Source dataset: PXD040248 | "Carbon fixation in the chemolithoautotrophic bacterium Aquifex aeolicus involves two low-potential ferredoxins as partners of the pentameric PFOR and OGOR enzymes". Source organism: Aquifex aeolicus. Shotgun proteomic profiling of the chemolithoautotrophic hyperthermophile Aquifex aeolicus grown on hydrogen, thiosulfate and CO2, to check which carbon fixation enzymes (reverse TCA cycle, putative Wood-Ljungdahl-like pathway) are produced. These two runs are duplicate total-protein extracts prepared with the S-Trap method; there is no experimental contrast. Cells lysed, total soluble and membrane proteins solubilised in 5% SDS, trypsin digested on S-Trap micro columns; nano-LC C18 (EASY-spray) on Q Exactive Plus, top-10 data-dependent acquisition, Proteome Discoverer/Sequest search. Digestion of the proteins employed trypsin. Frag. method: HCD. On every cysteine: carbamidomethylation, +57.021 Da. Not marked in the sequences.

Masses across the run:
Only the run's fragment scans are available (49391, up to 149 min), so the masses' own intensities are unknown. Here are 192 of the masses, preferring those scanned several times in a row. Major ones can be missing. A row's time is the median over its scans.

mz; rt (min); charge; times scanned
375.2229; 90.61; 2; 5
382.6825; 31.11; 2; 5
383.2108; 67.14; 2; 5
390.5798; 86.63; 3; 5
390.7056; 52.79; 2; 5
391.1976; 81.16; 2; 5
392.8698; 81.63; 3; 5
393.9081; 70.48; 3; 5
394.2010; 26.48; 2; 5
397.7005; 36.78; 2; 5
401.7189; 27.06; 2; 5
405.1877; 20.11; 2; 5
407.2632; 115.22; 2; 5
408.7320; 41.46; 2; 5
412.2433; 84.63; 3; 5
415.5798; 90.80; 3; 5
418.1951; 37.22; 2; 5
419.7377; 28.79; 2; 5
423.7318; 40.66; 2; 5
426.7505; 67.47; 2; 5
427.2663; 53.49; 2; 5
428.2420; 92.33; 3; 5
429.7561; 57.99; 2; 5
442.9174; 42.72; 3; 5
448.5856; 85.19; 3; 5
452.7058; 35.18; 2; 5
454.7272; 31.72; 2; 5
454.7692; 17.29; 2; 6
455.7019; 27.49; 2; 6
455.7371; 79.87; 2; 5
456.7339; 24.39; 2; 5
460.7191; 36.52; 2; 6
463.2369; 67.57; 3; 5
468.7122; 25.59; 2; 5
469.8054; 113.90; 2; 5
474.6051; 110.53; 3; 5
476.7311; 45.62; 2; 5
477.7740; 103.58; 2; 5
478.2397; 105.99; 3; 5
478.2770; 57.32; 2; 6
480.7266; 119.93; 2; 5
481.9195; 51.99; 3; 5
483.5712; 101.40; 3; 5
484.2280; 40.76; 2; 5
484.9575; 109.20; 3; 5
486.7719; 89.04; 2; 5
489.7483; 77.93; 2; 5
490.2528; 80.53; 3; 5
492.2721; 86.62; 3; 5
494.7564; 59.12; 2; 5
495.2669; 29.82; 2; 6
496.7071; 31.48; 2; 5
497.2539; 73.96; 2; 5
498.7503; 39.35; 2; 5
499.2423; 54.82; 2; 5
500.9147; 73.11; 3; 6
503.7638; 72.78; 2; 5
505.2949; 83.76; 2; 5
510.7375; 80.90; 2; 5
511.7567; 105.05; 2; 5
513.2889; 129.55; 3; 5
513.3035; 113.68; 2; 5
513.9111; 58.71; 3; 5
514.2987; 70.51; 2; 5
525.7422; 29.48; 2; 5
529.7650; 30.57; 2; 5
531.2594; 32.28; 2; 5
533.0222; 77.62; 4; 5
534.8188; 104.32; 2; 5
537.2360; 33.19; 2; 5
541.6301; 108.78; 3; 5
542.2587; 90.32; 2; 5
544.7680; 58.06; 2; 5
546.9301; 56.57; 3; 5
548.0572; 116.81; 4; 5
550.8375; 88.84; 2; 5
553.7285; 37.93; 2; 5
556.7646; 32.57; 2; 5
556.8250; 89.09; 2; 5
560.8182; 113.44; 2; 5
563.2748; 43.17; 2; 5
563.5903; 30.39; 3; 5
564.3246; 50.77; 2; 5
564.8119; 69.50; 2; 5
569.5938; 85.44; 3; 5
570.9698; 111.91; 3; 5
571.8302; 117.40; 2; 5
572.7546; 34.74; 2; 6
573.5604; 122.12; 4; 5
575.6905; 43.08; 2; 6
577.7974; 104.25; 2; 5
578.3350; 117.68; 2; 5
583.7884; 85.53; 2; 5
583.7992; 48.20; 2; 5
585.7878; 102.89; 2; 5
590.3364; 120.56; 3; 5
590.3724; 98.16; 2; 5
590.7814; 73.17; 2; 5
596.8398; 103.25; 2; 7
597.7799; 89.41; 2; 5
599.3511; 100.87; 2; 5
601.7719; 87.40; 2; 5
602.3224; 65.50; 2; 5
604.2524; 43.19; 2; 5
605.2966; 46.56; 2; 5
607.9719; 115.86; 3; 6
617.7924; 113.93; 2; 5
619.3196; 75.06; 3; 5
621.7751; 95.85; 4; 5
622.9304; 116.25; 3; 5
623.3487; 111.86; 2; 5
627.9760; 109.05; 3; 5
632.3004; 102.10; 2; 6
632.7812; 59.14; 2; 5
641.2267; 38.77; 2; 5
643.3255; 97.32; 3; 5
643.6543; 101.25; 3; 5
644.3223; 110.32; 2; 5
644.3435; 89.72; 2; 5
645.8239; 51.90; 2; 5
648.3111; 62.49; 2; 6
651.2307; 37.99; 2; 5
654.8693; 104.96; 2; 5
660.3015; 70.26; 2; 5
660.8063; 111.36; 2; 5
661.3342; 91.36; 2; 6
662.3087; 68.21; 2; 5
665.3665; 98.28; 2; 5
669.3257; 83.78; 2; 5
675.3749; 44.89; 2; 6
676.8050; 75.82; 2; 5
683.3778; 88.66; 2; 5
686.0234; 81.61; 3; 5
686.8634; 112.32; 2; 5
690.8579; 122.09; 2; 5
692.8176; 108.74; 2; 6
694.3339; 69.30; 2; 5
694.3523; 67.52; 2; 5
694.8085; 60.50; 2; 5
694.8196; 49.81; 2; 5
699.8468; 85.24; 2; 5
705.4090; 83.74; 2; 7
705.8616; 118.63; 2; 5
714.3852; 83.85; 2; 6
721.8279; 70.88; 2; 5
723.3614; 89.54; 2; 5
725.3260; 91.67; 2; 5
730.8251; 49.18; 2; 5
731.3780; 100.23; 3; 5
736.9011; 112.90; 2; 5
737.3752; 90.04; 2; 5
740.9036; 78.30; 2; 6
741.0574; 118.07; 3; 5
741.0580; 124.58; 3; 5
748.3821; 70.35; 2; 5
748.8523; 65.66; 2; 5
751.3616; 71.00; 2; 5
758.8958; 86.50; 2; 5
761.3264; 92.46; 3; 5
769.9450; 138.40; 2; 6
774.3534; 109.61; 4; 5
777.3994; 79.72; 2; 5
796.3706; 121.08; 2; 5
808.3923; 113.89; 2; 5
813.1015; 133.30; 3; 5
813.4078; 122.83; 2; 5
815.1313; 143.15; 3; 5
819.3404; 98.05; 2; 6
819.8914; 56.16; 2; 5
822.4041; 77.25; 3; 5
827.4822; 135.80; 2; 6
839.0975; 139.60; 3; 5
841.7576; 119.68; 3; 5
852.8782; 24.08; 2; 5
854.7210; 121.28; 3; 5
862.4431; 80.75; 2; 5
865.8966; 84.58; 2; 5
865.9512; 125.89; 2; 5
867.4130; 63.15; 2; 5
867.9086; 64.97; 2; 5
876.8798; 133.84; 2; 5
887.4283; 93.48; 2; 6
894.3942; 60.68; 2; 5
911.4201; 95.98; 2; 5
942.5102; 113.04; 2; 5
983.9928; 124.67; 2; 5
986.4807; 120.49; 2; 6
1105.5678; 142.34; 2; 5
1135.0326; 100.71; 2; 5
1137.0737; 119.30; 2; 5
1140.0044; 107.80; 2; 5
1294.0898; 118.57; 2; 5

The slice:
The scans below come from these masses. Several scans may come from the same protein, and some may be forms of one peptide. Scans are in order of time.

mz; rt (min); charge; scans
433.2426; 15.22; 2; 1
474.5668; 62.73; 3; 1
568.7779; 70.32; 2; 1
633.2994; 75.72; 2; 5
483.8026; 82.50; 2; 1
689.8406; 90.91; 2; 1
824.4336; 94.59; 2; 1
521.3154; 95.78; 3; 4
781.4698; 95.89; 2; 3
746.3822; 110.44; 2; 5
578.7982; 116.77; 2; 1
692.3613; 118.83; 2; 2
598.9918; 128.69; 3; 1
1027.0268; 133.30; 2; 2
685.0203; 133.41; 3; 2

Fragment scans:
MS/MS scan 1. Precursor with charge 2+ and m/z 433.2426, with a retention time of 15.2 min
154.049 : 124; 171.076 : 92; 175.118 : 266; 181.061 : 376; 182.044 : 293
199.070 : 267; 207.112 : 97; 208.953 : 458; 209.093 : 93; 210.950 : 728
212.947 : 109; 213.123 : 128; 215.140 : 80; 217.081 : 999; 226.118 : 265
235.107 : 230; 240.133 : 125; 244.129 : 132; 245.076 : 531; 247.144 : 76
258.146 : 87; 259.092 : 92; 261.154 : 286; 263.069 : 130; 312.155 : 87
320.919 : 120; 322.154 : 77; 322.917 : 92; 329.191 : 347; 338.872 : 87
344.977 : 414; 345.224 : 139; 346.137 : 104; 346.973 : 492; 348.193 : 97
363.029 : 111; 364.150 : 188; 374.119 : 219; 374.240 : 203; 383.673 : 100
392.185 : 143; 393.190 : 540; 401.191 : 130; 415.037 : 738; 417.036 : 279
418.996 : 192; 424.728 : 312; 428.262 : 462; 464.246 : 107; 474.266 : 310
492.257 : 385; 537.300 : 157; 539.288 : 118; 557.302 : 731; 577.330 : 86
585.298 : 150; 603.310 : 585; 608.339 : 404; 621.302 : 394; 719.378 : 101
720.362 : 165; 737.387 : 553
Marked peaks: b2-H2O at 240.133 | y2-NH3 at 244.129 | b2 at 258.146 | y2 at 261.154 | b3-NH3 at 312.155 | y3 at 374.240 | p-NH3(2+) at 424.728 | y4 at 537.300 | y5 at 608.339 | b6 at 719.378 | y6-NH3 at 720.362 | y6 at 737.387
Peptide matches:
  KEAYLNK | high, 99%
Source protein: Small ribosomal subunit protein bS1 (rpsA, O67462)

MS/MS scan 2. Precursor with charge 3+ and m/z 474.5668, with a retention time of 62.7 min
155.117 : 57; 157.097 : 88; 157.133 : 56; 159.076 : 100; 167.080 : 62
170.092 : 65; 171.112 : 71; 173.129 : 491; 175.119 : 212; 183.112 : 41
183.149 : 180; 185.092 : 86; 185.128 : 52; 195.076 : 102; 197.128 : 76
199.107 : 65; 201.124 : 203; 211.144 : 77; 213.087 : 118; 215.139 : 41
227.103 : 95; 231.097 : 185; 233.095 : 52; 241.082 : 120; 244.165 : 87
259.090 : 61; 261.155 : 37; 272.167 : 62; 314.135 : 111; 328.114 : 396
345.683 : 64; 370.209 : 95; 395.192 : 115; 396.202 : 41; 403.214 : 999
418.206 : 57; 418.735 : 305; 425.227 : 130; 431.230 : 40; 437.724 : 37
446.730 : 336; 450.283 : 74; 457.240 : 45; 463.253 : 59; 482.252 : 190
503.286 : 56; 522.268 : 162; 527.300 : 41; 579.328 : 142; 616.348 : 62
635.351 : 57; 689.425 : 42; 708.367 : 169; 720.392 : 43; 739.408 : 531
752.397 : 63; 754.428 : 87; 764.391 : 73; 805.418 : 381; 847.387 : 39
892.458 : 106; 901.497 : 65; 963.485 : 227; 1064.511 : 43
Marked peaks: int. SP-CO at 157.097 | int. IA-CO at 157.133 | int. AS at 159.076 | int. SP-H2O at 167.080 | int. SI-CO at 173.129 | y1 at 175.119 | int. SI-H2O at 183.112 | int. SP at 185.092 | int. IA at 185.128 | int. PE-CO at 199.107 | int. SI at 201.124 | int. PE at 227.103 | a2 at 231.097 | b2-H2O at 241.082 | b2 at 259.090 | int. SPE at 314.135 | b3-H2O at 328.114 | y5-H2O(2+) at 345.683 | y6(2+) at 403.214 | y7-H2O(2+) at 437.724 | y7(2+) at 446.730 | y3 at 450.283 | y8(2+) at 482.252 | y4 at 579.328 | y5 at 708.367 | y6 at 805.418 | y7 at 892.458 | y8 at 963.485
Peptide matches:
  EESIASPEEFKR | high, 99%
Source protein: Small ribosomal subunit protein bS1 (rpsA, O67462)

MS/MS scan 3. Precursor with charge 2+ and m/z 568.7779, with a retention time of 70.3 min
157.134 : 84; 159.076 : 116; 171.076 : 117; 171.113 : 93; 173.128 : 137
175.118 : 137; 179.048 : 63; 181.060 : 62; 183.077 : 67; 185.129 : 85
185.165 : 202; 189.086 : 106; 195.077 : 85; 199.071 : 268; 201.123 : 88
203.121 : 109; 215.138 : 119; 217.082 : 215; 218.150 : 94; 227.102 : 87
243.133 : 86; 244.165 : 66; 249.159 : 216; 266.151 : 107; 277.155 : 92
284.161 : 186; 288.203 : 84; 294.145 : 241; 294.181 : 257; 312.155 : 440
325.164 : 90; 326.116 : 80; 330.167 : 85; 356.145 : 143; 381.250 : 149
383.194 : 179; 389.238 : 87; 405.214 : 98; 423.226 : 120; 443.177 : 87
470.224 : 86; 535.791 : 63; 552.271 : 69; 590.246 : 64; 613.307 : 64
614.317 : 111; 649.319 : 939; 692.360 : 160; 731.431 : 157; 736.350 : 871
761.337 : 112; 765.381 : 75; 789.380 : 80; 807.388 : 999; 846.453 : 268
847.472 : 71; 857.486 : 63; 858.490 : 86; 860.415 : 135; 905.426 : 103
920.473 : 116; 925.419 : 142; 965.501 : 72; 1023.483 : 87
Marked peaks: int. IA-CO at 157.134 | int. AS at 159.076 | int. SI-CO at 173.128 | int. IA at 185.129 | a2 at 189.086 | b2-H2O at 199.071 | int. SI at 201.123 | b2 at 217.082 | int. PE at 227.102 | y2-NH3 at 277.155 | y2 at 294.181 | b3-H2O at 312.155 | y5(2+) at 325.164 | b3 at 330.167 | int. PEE at 356.145 | b4-H2O at 383.194 | y3-H2O at 405.214 | y3 at 423.226 | int. SPEE at 443.177 | b5-H2O at 470.224 | y4 at 552.271 | y5 at 649.319 | y6 at 736.350 | y7-H2O at 789.380 | y7 at 807.388 | y8 at 920.473
Peptide matches:
  ESIASPEEFK | high, 99%
Source protein: Small ribosomal subunit protein bS1 (rpsA, O67462)

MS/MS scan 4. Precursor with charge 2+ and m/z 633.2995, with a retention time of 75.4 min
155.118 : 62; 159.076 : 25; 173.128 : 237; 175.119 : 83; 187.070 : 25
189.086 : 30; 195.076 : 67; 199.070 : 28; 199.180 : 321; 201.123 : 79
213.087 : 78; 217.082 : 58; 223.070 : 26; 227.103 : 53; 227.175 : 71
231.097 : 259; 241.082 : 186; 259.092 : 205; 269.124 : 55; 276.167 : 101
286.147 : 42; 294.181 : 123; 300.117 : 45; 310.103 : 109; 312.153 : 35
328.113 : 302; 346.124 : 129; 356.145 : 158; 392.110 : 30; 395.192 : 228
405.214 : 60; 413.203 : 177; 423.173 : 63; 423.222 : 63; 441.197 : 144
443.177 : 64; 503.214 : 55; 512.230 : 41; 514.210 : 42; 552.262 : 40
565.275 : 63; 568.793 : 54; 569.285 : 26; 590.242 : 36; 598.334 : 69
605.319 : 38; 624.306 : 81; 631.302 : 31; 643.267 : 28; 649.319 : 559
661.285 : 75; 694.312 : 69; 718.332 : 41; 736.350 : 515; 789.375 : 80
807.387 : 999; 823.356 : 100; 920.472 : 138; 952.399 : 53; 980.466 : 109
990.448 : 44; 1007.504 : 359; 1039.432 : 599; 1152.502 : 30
Compared with scan 3, the neutral mass is about 129.04 Da heavier. Recurring here: scan 3's y2, y3, y4, y5, y6, y7 and y8. Moved by the same mass: scan 3's b2 to 346.124 (b3 here).
Marked peaks: int. AS at 159.076 | int. SI-CO at 173.128 | int. ES-CO at 189.086 | int. ES-H2O at 199.070 | int. SI at 201.123 | int. ES at 217.082 | int. PE at 227.103 | a2 at 231.097 | b2-H2O at 241.082 | b2 at 259.092 | y2 at 294.181 | b3-H2O at 328.113 | b3 at 346.124 | int. PEE at 356.145 | y7-H2O(2+) at 395.192 | y3-H2O at 405.214 | y3 at 423.222 | b4-H2O at 441.197 | int. SPEE at 443.177 | int. PEEF at 503.214 | b5-H2O at 512.230 | y4 at 552.262 | y5-H2O at 631.302 | y5 at 649.319 | y6 at 736.350 | y7-H2O at 789.375 | y7 at 807.387 | y8 at 920.472 | y9 at 1007.504
Peptide matches:
  EESIASPEEFK | high, 99%
Source protein: Small ribosomal subunit protein bS1 (rpsA, O67462)

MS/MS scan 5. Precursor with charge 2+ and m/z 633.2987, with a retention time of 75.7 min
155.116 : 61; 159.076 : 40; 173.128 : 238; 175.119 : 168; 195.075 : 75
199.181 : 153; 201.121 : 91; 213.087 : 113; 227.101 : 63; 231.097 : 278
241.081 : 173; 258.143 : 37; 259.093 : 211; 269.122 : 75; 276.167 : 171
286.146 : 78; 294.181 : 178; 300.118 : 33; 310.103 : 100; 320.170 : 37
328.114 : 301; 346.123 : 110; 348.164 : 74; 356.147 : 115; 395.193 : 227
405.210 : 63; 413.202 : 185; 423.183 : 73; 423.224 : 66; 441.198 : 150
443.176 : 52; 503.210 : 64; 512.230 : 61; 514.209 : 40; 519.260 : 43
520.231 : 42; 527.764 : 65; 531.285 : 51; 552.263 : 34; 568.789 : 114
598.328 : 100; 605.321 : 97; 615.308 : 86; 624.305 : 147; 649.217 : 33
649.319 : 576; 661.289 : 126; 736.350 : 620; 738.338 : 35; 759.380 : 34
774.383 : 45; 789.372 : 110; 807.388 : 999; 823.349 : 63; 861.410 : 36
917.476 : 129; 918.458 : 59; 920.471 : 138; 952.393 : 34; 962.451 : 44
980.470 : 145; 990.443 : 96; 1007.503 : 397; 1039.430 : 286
Same precursor as scan 4 and at about the same time. Shared peaks include scan 4's y2, y3, y4, y5, y6, y7, y8 and y9.
Marked peaks: int. AS at 159.076 | int. SI-CO at 173.128 | int. SI at 201.121 | int. PE at 227.101 | a2 at 231.097 | b2-H2O at 241.081 | b2 at 259.093 | y2 at 294.181 | b3-H2O at 328.114 | b3 at 346.123 | int. PEE at 356.147 | y7-H2O(2+) at 395.193 | y3-H2O at 405.210 | y3 at 423.224 | b4-H2O at 441.198 | int. SPEE at 443.176 | int. PEEF at 503.210 | b5-H2O at 512.230 | y4 at 552.263 | y5 at 649.319 | y6 at 736.350 | y7-H2O at 789.372 | y7 at 807.388 | y8 at 920.471 | y9 at 1007.503
Peptide matches:
  EESIASPEEFK | high, 99%
Source protein: Small ribosomal subunit protein bS1 (rpsA, O67462)

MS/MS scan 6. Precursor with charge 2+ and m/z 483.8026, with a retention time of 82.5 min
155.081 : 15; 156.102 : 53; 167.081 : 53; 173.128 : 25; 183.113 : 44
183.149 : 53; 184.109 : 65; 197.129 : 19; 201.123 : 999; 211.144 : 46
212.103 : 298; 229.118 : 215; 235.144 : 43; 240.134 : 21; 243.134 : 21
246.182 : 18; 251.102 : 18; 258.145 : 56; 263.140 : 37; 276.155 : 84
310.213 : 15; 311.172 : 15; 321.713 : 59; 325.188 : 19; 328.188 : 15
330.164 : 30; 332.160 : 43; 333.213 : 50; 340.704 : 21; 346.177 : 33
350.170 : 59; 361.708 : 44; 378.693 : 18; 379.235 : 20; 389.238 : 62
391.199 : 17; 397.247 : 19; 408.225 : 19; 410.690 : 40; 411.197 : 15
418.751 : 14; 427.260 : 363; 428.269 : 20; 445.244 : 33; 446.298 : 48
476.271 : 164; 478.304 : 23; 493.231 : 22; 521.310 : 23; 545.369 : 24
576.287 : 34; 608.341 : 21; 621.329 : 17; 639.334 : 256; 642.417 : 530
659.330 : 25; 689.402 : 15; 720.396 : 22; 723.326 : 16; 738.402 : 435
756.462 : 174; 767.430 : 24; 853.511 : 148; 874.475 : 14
Marked peaks: a2 at 183.149 | b2 at 211.144 | y2 at 246.182 | int. PVL at 310.213 | int. NPV at 311.172 | y6(2+) at 321.713 | b3 at 325.188 | y3 at 333.213 | int. PVLS at 397.247 | int. PNPV at 408.225 | y8-NH3(2+) at 418.751 | y8(2+) at 427.260 | y4 at 446.298 | b5 at 521.310 | y5 at 545.369 | int. PNPVLS at 608.341 | y6 at 642.417 | y7 at 756.462 | y8 at 853.511
Peptide matches:
  IPNPVLSVK | high, 99%
Source protein: Small ribosomal subunit protein bS1 (rpsA, O67462)

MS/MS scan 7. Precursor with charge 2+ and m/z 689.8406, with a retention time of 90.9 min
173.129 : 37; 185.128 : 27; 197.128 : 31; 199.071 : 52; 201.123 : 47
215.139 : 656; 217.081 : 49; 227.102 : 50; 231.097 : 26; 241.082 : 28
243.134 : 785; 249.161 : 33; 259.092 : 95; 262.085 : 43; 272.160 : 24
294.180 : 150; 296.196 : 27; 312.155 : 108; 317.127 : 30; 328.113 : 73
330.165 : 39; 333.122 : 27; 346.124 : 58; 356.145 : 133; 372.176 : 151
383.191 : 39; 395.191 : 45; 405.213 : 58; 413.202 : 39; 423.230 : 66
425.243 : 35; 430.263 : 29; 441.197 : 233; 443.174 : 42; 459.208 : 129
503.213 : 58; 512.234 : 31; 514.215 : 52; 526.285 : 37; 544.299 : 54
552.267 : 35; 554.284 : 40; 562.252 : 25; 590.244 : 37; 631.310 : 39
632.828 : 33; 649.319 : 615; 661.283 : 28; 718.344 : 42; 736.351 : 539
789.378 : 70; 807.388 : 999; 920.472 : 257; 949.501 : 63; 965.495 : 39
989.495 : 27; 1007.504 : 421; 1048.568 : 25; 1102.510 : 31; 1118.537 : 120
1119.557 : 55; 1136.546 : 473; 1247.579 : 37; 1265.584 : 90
Against scan 4, the neutral mass is about 113.08 Da heavier. The peaks in common include scan 4's y2, y4, y5, y6, y7, y8 and y9. Shifted by that mass: that scan's b2 to 372.176 (b3 here), b3 to 459.208 (b4 here).
Marked peaks: int. SI-CO at 173.129 | int. IA at 185.128 | int. ES-H2O at 199.071 | int. SI at 201.123 | a2 at 215.139 | int. ES at 217.081 | int. PE at 227.102 | int. EE-CO at 231.097 | int. EE-H2O at 241.082 | b2 at 243.134 | int. EE at 259.092 | int. SIA at 272.160 | y2 at 294.180 | int. ESI-H2O at 312.155 | int. EES-H2O at 328.113 | int. ESI at 330.165 | int. EES at 346.124 | int. PEE at 356.145 | b3 at 372.176 | y7-H2O(2+) at 395.191 | y3-H2O at 405.213 | b4-H2O at 441.197 | int. SPEE at 443.174 | b4 at 459.208 | int. PEEF at 503.213 | y4 at 552.267 | b5-H2O at 554.284 | y5-H2O at 631.310 | y5 at 649.319 | y6-H2O at 718.344 | y6 at 736.351 | y7-H2O at 789.378 | y7 at 807.388 | y8 at 920.472 | y9-H2O at 989.495 | y9 at 1007.504 | y10-H2O at 1118.537 | y10 at 1136.546 | y11-H2O at 1247.579 | y11 at 1265.584
Peptide matches:
  LEESIASPEEFK | high, 99%
Source protein: Small ribosomal subunit protein bS1 (rpsA, O67462)

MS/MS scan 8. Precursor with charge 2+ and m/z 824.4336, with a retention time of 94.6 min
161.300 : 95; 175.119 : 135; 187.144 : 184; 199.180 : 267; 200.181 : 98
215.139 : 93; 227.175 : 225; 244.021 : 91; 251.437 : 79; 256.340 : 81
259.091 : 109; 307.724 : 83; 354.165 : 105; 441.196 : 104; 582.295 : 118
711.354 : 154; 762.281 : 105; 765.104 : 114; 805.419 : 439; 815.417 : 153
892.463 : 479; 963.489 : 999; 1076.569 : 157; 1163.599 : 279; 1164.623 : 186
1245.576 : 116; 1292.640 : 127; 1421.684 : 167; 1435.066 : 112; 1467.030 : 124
Compared with scan 2, the neutral mass is about 226.17 Da heavier. The peaks in common include that scan's y1, y6, y7 and y8.
Marked peaks: y1 at 175.119 | a2 at 199.180 | a2 13C at 200.181 | b2 at 227.175 | int. EE at 259.091 | y10(2+) at 582.295 | y12(2+) at 711.354 | y6 at 805.419 | p-H2O(2+) at 815.417 | y7 at 892.463 | y8 at 963.489 | y9 at 1076.569 | y10 at 1163.599 | y11 at 1292.640 | y12 at 1421.684
Peptide matches:
  LLEESIASPEEFKR | high, 99%
Source protein: Small ribosomal subunit protein bS1 (rpsA, O67462)

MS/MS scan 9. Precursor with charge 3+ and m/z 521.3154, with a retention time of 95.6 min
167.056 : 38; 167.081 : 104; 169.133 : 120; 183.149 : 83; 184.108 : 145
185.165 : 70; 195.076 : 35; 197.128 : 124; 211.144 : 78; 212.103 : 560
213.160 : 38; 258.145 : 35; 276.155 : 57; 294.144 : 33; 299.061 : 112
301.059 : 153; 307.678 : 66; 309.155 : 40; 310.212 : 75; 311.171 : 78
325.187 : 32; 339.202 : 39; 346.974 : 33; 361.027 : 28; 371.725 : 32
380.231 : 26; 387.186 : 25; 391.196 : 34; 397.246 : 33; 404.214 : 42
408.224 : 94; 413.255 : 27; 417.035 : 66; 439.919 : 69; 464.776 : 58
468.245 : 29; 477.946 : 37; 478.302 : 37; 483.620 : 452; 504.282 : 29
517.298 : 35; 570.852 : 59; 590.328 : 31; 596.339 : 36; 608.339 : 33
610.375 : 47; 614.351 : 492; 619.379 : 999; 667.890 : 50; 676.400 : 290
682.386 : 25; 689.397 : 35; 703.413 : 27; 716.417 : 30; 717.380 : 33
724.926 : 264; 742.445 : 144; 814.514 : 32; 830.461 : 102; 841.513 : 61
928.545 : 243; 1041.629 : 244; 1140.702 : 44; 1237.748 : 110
Against scan 6, this peptide measures about 595.33 Da heavier. Shared peaks include that scan's b2 and b3. Shifted by that mass: scan 6's y2 to 841.513 (y7 here), y3 to 928.545 (y8 here), y4 to 1041.629 (y9 here), y5 to 1140.702 (y10 here), y6 to 1237.748 (y11 here).
Marked peaks: int. PV-CO at 169.133 | a2 at 183.149 | int. PN-CO at 184.108 | int. VL-CO at 185.165 | int. PV at 197.128 | b2 at 211.144 | int. PN at 212.103 | int. VL at 213.160 | y2-H2O at 258.145 | y2 at 276.155 | y5(2+) at 307.678 | int. PNP at 309.155 | int. PVL at 310.212 | int. NPV at 311.171 | b3 at 325.187 | int. PLQ at 339.202 | y6(2+) at 371.725 | y3-NH3 at 387.186 | int. PVLS at 397.246 | y3 at 404.214 | int. PNPV at 408.224 | y11(3+) at 413.255 | y8(2+) at 464.776 | int. PLQE at 468.245 | y13(3+) at 483.620 | b5-NH3 at 504.282 | y4 at 517.298 | y10(2+) at 570.852 | y5-H2O at 596.339 | int. PNPVLS at 608.339 | y11-H2O(2+) at 610.375 | y5 at 614.351 | y11(2+) at 619.379 | y12-NH3(2+) at 667.890 | y12(2+) at 676.400 | b7-H2O at 703.413 | y13-NH3(2+) at 716.417 | y13(2+) at 724.926 | y6 at 742.445 | y7 at 841.513 | y8 at 928.545 | y9 at 1041.629 | y10 at 1140.702 | y11 at 1237.748
Peptide matches:
  IPNPVLSVKPLQEK | high, 99%
Source protein: Small ribosomal subunit protein bS1 (rpsA, O67462)

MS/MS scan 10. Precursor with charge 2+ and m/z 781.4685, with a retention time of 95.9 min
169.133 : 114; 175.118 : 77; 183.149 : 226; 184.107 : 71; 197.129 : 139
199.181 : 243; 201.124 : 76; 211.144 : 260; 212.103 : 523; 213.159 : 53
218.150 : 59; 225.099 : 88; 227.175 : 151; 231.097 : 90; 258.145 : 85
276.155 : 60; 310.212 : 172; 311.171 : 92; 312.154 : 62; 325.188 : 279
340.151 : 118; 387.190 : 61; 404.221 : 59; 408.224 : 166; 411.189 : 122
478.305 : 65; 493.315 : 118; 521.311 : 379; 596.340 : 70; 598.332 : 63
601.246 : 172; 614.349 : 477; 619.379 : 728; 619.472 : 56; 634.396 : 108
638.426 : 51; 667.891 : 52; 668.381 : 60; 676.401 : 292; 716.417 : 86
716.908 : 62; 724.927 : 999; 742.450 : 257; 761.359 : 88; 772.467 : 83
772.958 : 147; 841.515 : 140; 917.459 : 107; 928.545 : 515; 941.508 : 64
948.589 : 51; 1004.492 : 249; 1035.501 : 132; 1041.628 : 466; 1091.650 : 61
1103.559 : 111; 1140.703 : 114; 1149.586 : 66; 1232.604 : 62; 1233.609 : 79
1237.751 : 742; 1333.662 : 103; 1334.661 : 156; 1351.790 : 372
Same neutral mass as scan 9, in a different charge state and at about the same time. The peaks in common include scan 9's y7, y8, y9, y10, y11, y11(2+), y12(2+) and y13(2+).
Marked peaks: int. PV-CO at 169.133 | a2 at 183.149 | int. PN-CO at 184.107 | int. PV at 197.129 | int. LS at 201.124 | b2 at 211.144 | int. PN at 212.103 | int. VL at 213.159 | y2-H2O at 258.145 | y2 at 276.155 | int. PVL at 310.212 | int. NPV at 311.171 | b3 at 325.188 | y3-NH3 at 387.190 | int. PNPV at 408.224 | a5 at 493.315 | b5 at 521.311 | y5-H2O at 596.340 | y5 at 614.349 | y11(2+) at 619.379 | b6 at 634.396 | y12-NH3(2+) at 667.891 | y12(2+) at 676.401 | y13-NH3(2+) at 716.417 | y13(2+) at 724.927 | y6 at 742.450 | p-H2O(2+) at 772.467 | p-NH3(2+) at 772.958 | y7 at 841.515 | y8 at 928.545 | b9 at 948.589 | y9 at 1041.628 | y10 at 1140.703 | y11 at 1237.751 | y12 at 1351.790
Peptide matches:
  IPNPVLSVKPLQEK | high, 99%
Source protein: Small ribosomal subunit protein bS1 (rpsA, O67462)

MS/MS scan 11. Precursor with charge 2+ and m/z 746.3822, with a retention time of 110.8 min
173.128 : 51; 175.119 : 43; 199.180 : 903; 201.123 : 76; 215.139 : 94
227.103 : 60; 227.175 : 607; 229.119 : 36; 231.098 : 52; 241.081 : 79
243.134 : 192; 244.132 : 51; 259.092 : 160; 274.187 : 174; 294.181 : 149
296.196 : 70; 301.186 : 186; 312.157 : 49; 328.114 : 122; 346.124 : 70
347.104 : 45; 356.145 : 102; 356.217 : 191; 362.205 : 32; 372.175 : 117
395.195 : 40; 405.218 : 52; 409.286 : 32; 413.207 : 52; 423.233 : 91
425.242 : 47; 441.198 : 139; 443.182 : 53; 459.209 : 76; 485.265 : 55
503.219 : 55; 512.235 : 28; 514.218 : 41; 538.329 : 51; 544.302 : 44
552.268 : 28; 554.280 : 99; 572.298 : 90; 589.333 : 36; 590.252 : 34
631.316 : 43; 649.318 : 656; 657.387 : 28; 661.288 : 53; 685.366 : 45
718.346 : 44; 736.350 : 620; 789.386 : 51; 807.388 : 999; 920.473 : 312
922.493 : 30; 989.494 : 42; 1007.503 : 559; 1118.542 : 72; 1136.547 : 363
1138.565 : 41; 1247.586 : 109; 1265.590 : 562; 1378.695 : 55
Compared with scan 7, the neutral mass is about 113.08 Da heavier. Recurring here: that scan's y4, y5, y6, y7, y8, y9, y10 and y11. Moved by the same mass: that scan's b2 to 356.217 (b3 here), b3 to 485.265 (b4 here), b4 to 572.298 (b5 here).
Marked peaks: int. SI-CO at 173.128 | a2 at 199.180 | int. SI at 201.123 | int. LE-CO at 215.139 | int. PE at 227.103 | b2 at 227.175 | int. EE-CO at 231.098 | int. EE-H2O at 241.081 | int. LE at 243.134 | int. EE at 259.092 | y2 at 294.181 | int. EES-H2O at 328.114 | int. EES at 346.124 | int. PEE at 356.145 | b3 at 356.217 | int. LEE at 372.175 | y7-H2O(2+) at 395.195 | y3-H2O at 405.218 | int. LEES at 459.209 | b4 at 485.265 | y4 at 552.268 | b5-H2O at 554.280 | b5 at 572.298 | y5 at 649.318 | y6-H2O at 718.346 | y6 at 736.350 | y7 at 807.388 | y8 at 920.473 | b9-H2O at 922.493 | y9-H2O at 989.494 | y9 at 1007.503 | y10-H2O at 1118.542 | y10 at 1136.547 | y11-H2O at 1247.586 | y11 at 1265.590
Peptide matches:
  LLEESIASPEEFK | high, 99%
Source protein: Small ribosomal subunit protein bS1 (rpsA, O67462)

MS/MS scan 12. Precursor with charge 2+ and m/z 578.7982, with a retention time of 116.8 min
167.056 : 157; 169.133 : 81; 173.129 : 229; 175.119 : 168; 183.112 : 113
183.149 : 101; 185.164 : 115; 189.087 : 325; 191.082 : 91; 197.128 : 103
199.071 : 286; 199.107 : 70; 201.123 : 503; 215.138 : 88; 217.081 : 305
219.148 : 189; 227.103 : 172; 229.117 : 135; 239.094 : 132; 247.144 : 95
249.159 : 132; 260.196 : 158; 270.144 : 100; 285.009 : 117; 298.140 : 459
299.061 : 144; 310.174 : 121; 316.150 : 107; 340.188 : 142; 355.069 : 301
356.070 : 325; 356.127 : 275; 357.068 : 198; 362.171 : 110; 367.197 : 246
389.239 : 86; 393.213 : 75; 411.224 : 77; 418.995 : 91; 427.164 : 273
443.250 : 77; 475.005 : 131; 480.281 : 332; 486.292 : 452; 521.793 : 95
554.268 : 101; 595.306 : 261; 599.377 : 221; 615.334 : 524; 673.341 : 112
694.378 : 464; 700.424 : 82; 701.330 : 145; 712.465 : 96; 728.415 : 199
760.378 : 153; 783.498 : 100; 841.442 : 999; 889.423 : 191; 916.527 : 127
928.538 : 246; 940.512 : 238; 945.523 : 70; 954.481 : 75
Marked peaks: a2 at 189.087 | b2-H2O at 199.071 | b2 at 217.081 | b3-H2O at 298.140 | y2 at 310.174 | b3 at 316.150 | int. FVD at 362.171 | y3 at 367.197 | y4 at 480.281 | y5 at 595.306 | y6 at 694.378 | y7 at 841.442 | y8 at 940.512
Peptide matches:
  DTVFVDIGYK | high, 99%
Source protein: Small ribosomal subunit protein bS1 (rpsA, O67462)

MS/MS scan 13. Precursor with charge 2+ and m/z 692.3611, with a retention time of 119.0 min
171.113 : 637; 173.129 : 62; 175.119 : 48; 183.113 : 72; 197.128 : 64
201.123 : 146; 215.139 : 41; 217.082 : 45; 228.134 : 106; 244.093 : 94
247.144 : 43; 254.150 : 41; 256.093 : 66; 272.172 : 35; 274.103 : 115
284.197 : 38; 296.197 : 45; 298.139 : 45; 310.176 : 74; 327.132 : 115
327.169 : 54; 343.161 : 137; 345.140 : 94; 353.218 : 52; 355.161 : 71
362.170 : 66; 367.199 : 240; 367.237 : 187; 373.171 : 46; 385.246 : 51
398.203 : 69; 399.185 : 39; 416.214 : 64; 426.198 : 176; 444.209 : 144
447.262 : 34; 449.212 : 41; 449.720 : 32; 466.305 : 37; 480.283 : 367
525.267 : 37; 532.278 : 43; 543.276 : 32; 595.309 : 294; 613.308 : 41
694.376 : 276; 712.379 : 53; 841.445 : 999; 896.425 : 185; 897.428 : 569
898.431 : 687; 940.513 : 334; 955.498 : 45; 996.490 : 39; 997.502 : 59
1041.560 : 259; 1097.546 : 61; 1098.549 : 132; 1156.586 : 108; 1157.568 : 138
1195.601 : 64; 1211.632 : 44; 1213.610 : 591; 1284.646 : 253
Compared with scan 12, this peptide measures about 227.13 Da heavier. Shared peaks include scan 12's y2, y3, y4, y5, y6, y7 and y8. Shifted by that mass: scan 12's b2 to 444.209 (b5 here), b3 to 543.276 (b6 here).
Marked peaks: b2 at 171.113 | int. TV-CO at 173.129 | int. TV-H2O at 183.113 | int. TV at 201.123 | int. DT at 217.082 | b3 at 228.134 | int. AGD at 244.093 | int. VF at 247.144 | int. GDT-H2O at 256.093 | int. GDT at 274.103 | y2 at 310.176 | b4 at 343.161 | int. AGDT at 345.140 | int. FVD at 362.170 | y3 at 367.199 | int. GDTV at 373.171 | a5 at 416.214 | b5-H2O at 426.198 | b5 at 444.209 | int. TVFV at 447.262 | y4 at 480.283 | b6-H2O at 525.267 | b6 at 543.276 | y5 at 595.309 | y6 at 694.376 | y7 at 841.445 | y8 at 940.513 | y9 at 1041.560 | y10 at 1156.586 | y11-H2O at 1195.601 | y11 at 1213.610 | y12 at 1284.646
Peptide matches:
  VAGDTVFVDIGYK | high, 99%
Source protein: Small ribosomal subunit protein bS1 (rpsA, O67462)

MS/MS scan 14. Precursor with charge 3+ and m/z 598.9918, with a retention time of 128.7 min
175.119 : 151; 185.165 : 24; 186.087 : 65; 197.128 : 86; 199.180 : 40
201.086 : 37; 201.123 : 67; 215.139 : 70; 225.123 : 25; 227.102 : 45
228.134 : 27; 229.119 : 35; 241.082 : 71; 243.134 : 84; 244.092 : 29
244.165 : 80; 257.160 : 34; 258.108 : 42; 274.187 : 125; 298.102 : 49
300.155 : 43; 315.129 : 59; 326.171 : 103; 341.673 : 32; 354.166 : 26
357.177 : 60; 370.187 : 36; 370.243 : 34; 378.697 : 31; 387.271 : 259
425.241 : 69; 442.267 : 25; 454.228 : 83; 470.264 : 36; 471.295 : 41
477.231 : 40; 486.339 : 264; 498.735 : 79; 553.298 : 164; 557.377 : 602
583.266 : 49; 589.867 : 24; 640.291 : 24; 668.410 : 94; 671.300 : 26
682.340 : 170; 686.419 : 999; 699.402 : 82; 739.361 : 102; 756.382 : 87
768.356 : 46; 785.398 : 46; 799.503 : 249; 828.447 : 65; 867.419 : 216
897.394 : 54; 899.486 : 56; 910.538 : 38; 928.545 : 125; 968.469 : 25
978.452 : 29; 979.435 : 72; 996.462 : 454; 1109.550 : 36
Marked peaks: y1 at 175.119 | int. GQ at 186.087 | b2 at 197.128 | int. EA at 201.086 | int. EV-CO at 201.123 | int. EI-CO at 215.139 | int. EI-H2O at 225.123 | int. PE at 227.102 | int. VQ at 228.134 | int. EV at 229.119 | int. EI at 243.134 | y2-NH3 at 257.160 | int. QE at 258.108 | y2 at 274.187 | int. EAV at 300.155 | int. QEG at 315.129 | b3 at 326.171 | int. EVQ at 357.177 | y3-NH3 at 370.243 | y3 at 387.271 | b4 at 425.241 | int. PEVQ at 454.228 | y4 at 486.339 | b5 at 553.298 | y5 at 557.377 | int. PEVQEG at 640.291 | y6-H2O at 668.410 | b6 at 682.340 | y6 at 686.419 | b7 at 739.361 | y7 at 799.503 | b8 at 867.419 | y8-H2O at 910.538 | y8 at 928.545 | a9 at 968.469 | b9-H2O at 978.452 | b9-NH3 at 979.435 | b9 at 996.462 | b10 at 1109.550
Peptide matches:
  VPEVQEGQEIEAVLVR | high, 98%
Source protein: Small ribosomal subunit protein bS1 (rpsA, O67462)

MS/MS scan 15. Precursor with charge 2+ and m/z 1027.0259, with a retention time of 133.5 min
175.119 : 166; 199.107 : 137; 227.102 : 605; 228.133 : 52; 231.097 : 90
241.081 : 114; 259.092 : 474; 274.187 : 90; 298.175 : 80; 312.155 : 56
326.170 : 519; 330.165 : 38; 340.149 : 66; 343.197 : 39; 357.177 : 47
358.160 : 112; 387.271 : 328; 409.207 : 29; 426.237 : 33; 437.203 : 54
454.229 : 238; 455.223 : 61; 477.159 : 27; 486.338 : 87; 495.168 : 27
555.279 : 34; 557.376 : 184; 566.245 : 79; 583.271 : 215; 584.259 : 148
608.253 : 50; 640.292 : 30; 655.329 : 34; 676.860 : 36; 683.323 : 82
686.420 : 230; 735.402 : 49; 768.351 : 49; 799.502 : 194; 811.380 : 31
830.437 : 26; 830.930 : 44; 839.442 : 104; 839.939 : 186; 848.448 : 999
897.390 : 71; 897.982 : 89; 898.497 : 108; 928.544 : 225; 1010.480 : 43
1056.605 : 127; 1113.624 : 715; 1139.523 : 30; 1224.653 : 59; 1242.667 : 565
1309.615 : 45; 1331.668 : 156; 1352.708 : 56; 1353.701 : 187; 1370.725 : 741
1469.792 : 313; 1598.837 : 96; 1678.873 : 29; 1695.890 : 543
Relative to scan 14, this peptide measures about 258.08 Da heavier. Shared peaks include scan 14's y1, y2, y3, y4, y5, y6, y7 and y8. Shifted by that mass: that scan's b3 to 584.259 (b5 here), b4 to 683.323 (b6 here), b5 to 811.380 (b7 here).
Marked peaks: y1 at 175.119 | int. PE-CO at 199.107 | int. PE at 227.102 | int. VQ at 228.133 | a2 at 231.097 | b2-H2O at 241.081 | b2 at 259.092 | y2 at 274.187 | int. EVP at 326.170 | a3 at 330.165 | b3-H2O at 340.149 | int. EVQ at 357.177 | b3 at 358.160 | y3 at 387.271 | b4-H2O at 437.203 | int. PEVQ at 454.229 | y4 at 486.338 | y5 at 557.376 | b5-H2O at 566.245 | int. PEVQE at 583.271 | b5 at 584.259 | int. PEVQEG at 640.292 | a6 at 655.329 | y12-H2O(2+) at 676.860 | b6 at 683.323 | y6 at 686.420 | y13(2+) at 735.402 | y7 at 799.502 | b7 at 811.380 | y15-H2O(2+) at 839.442 | y15-NH3(2+) at 839.939 | y15(2+) at 848.448 | y16(2+) at 897.982 | y8 at 928.544 | y9 at 1056.605 | y10 at 1113.624 | y11-H2O at 1224.653 | y11 at 1242.667 | y12-H2O at 1352.708 | y12-NH3 at 1353.701 | y12 at 1370.725 | y13 at 1469.792 | y14 at 1598.837 | y15-NH3 at 1678.873 | y15 at 1695.890
Peptide matches:
  EEVPEVQEGQEIEAVLVR | high, 99%
Source protein: Small ribosomal subunit protein bS1 (rpsA, O67462)

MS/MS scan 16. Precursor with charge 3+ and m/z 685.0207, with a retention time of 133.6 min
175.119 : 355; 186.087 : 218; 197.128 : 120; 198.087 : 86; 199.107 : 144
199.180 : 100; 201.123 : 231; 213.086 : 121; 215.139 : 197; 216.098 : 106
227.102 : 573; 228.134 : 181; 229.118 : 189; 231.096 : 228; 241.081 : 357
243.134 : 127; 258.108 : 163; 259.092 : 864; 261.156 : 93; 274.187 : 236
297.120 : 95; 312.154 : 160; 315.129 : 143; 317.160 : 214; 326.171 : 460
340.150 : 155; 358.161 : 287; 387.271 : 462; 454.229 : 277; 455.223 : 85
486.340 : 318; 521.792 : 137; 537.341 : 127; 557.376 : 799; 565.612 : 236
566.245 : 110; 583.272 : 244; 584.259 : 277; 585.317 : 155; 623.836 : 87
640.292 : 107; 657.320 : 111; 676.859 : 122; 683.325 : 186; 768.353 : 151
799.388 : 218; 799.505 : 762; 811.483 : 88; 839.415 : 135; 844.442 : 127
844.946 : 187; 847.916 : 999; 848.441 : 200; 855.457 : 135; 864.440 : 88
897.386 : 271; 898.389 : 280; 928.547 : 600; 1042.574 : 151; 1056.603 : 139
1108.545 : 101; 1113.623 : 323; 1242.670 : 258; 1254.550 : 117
Same neutral mass as scan 15, in a different charge state and at about the same time. The peaks in common include that scan's y4, y5, y7, y8, y9, y10, y11 and y15(2+).
Marked peaks: y1 at 175.119 | int. GQ at 186.087 | int. VP at 197.128 | int. PE-CO at 199.107 | int. EV-CO at 201.123 | int. EI-CO at 215.139 | int. PE at 227.102 | int. VQ at 228.134 | int. EV at 229.118 | a2 at 231.096 | b2-H2O at 241.081 | int. EI at 243.134 | int. QE at 258.108 | b2 at 259.092 | y2 at 274.187 | int. QEG-H2O at 297.120 | int. QEG at 315.129 | int. EVP at 326.171 | b3-H2O at 340.150 | b3 at 358.161 | y3 at 387.271 | int. PEVQ at 454.229 | y4 at 486.340 | y5 at 557.376 | b5-H2O at 566.245 | int. PEVQE at 583.272 | b5 at 584.259 | int. PEVQEG at 640.292 | y12-H2O(2+) at 676.859 | b6 at 683.325 | y7 at 799.505 | y15(2+) at 848.441 | y8 at 928.547 | y9 at 1056.603 | y10 at 1113.623 | y11 at 1242.670 | b11 at 1254.550
Peptide matches:
  EEVPEVQEGQEIEAVLVR | high, 99%
Source protein: Small ribosomal subunit protein bS1 (rpsA, O67462)

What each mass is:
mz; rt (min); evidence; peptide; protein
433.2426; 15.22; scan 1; KEAYLNK; rpsA
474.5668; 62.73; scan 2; EESIASPEEFKR; rpsA
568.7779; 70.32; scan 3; ESIASPEEFK; rpsA
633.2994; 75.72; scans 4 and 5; EESIASPEEFK; rpsA
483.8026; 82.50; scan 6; IPNPVLSVK; rpsA
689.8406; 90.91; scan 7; LEESIASPEEFK; rpsA
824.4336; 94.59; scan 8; LLEESIASPEEFKR; rpsA
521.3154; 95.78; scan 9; IPNPVLSVKPLQEK; rpsA
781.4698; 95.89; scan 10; IPNPVLSVKPLQEK; rpsA
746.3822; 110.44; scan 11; LLEESIASPEEFK; rpsA
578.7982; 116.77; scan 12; DTVFVDIGYK; rpsA
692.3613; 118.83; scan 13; VAGDTVFVDIGYK; rpsA
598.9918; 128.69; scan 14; VPEVQEGQEIEAVLVR; rpsA
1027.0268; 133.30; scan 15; EEVPEVQEGQEIEAVLVR; rpsA
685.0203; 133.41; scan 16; EEVPEVQEGQEIEAVLVR; rpsA

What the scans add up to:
- Scans 1, 2, 3, 4, 5, 6, 7, 8, 9, 10, 11, 12, 13, 14, 15 and 16: 13 peptides of Small ribosomal subunit protein bS1 (rpsA, O67462). These scans cover residues 7-20, 31-43, 51-68, 73-86 and 93-99 of its 535 residues.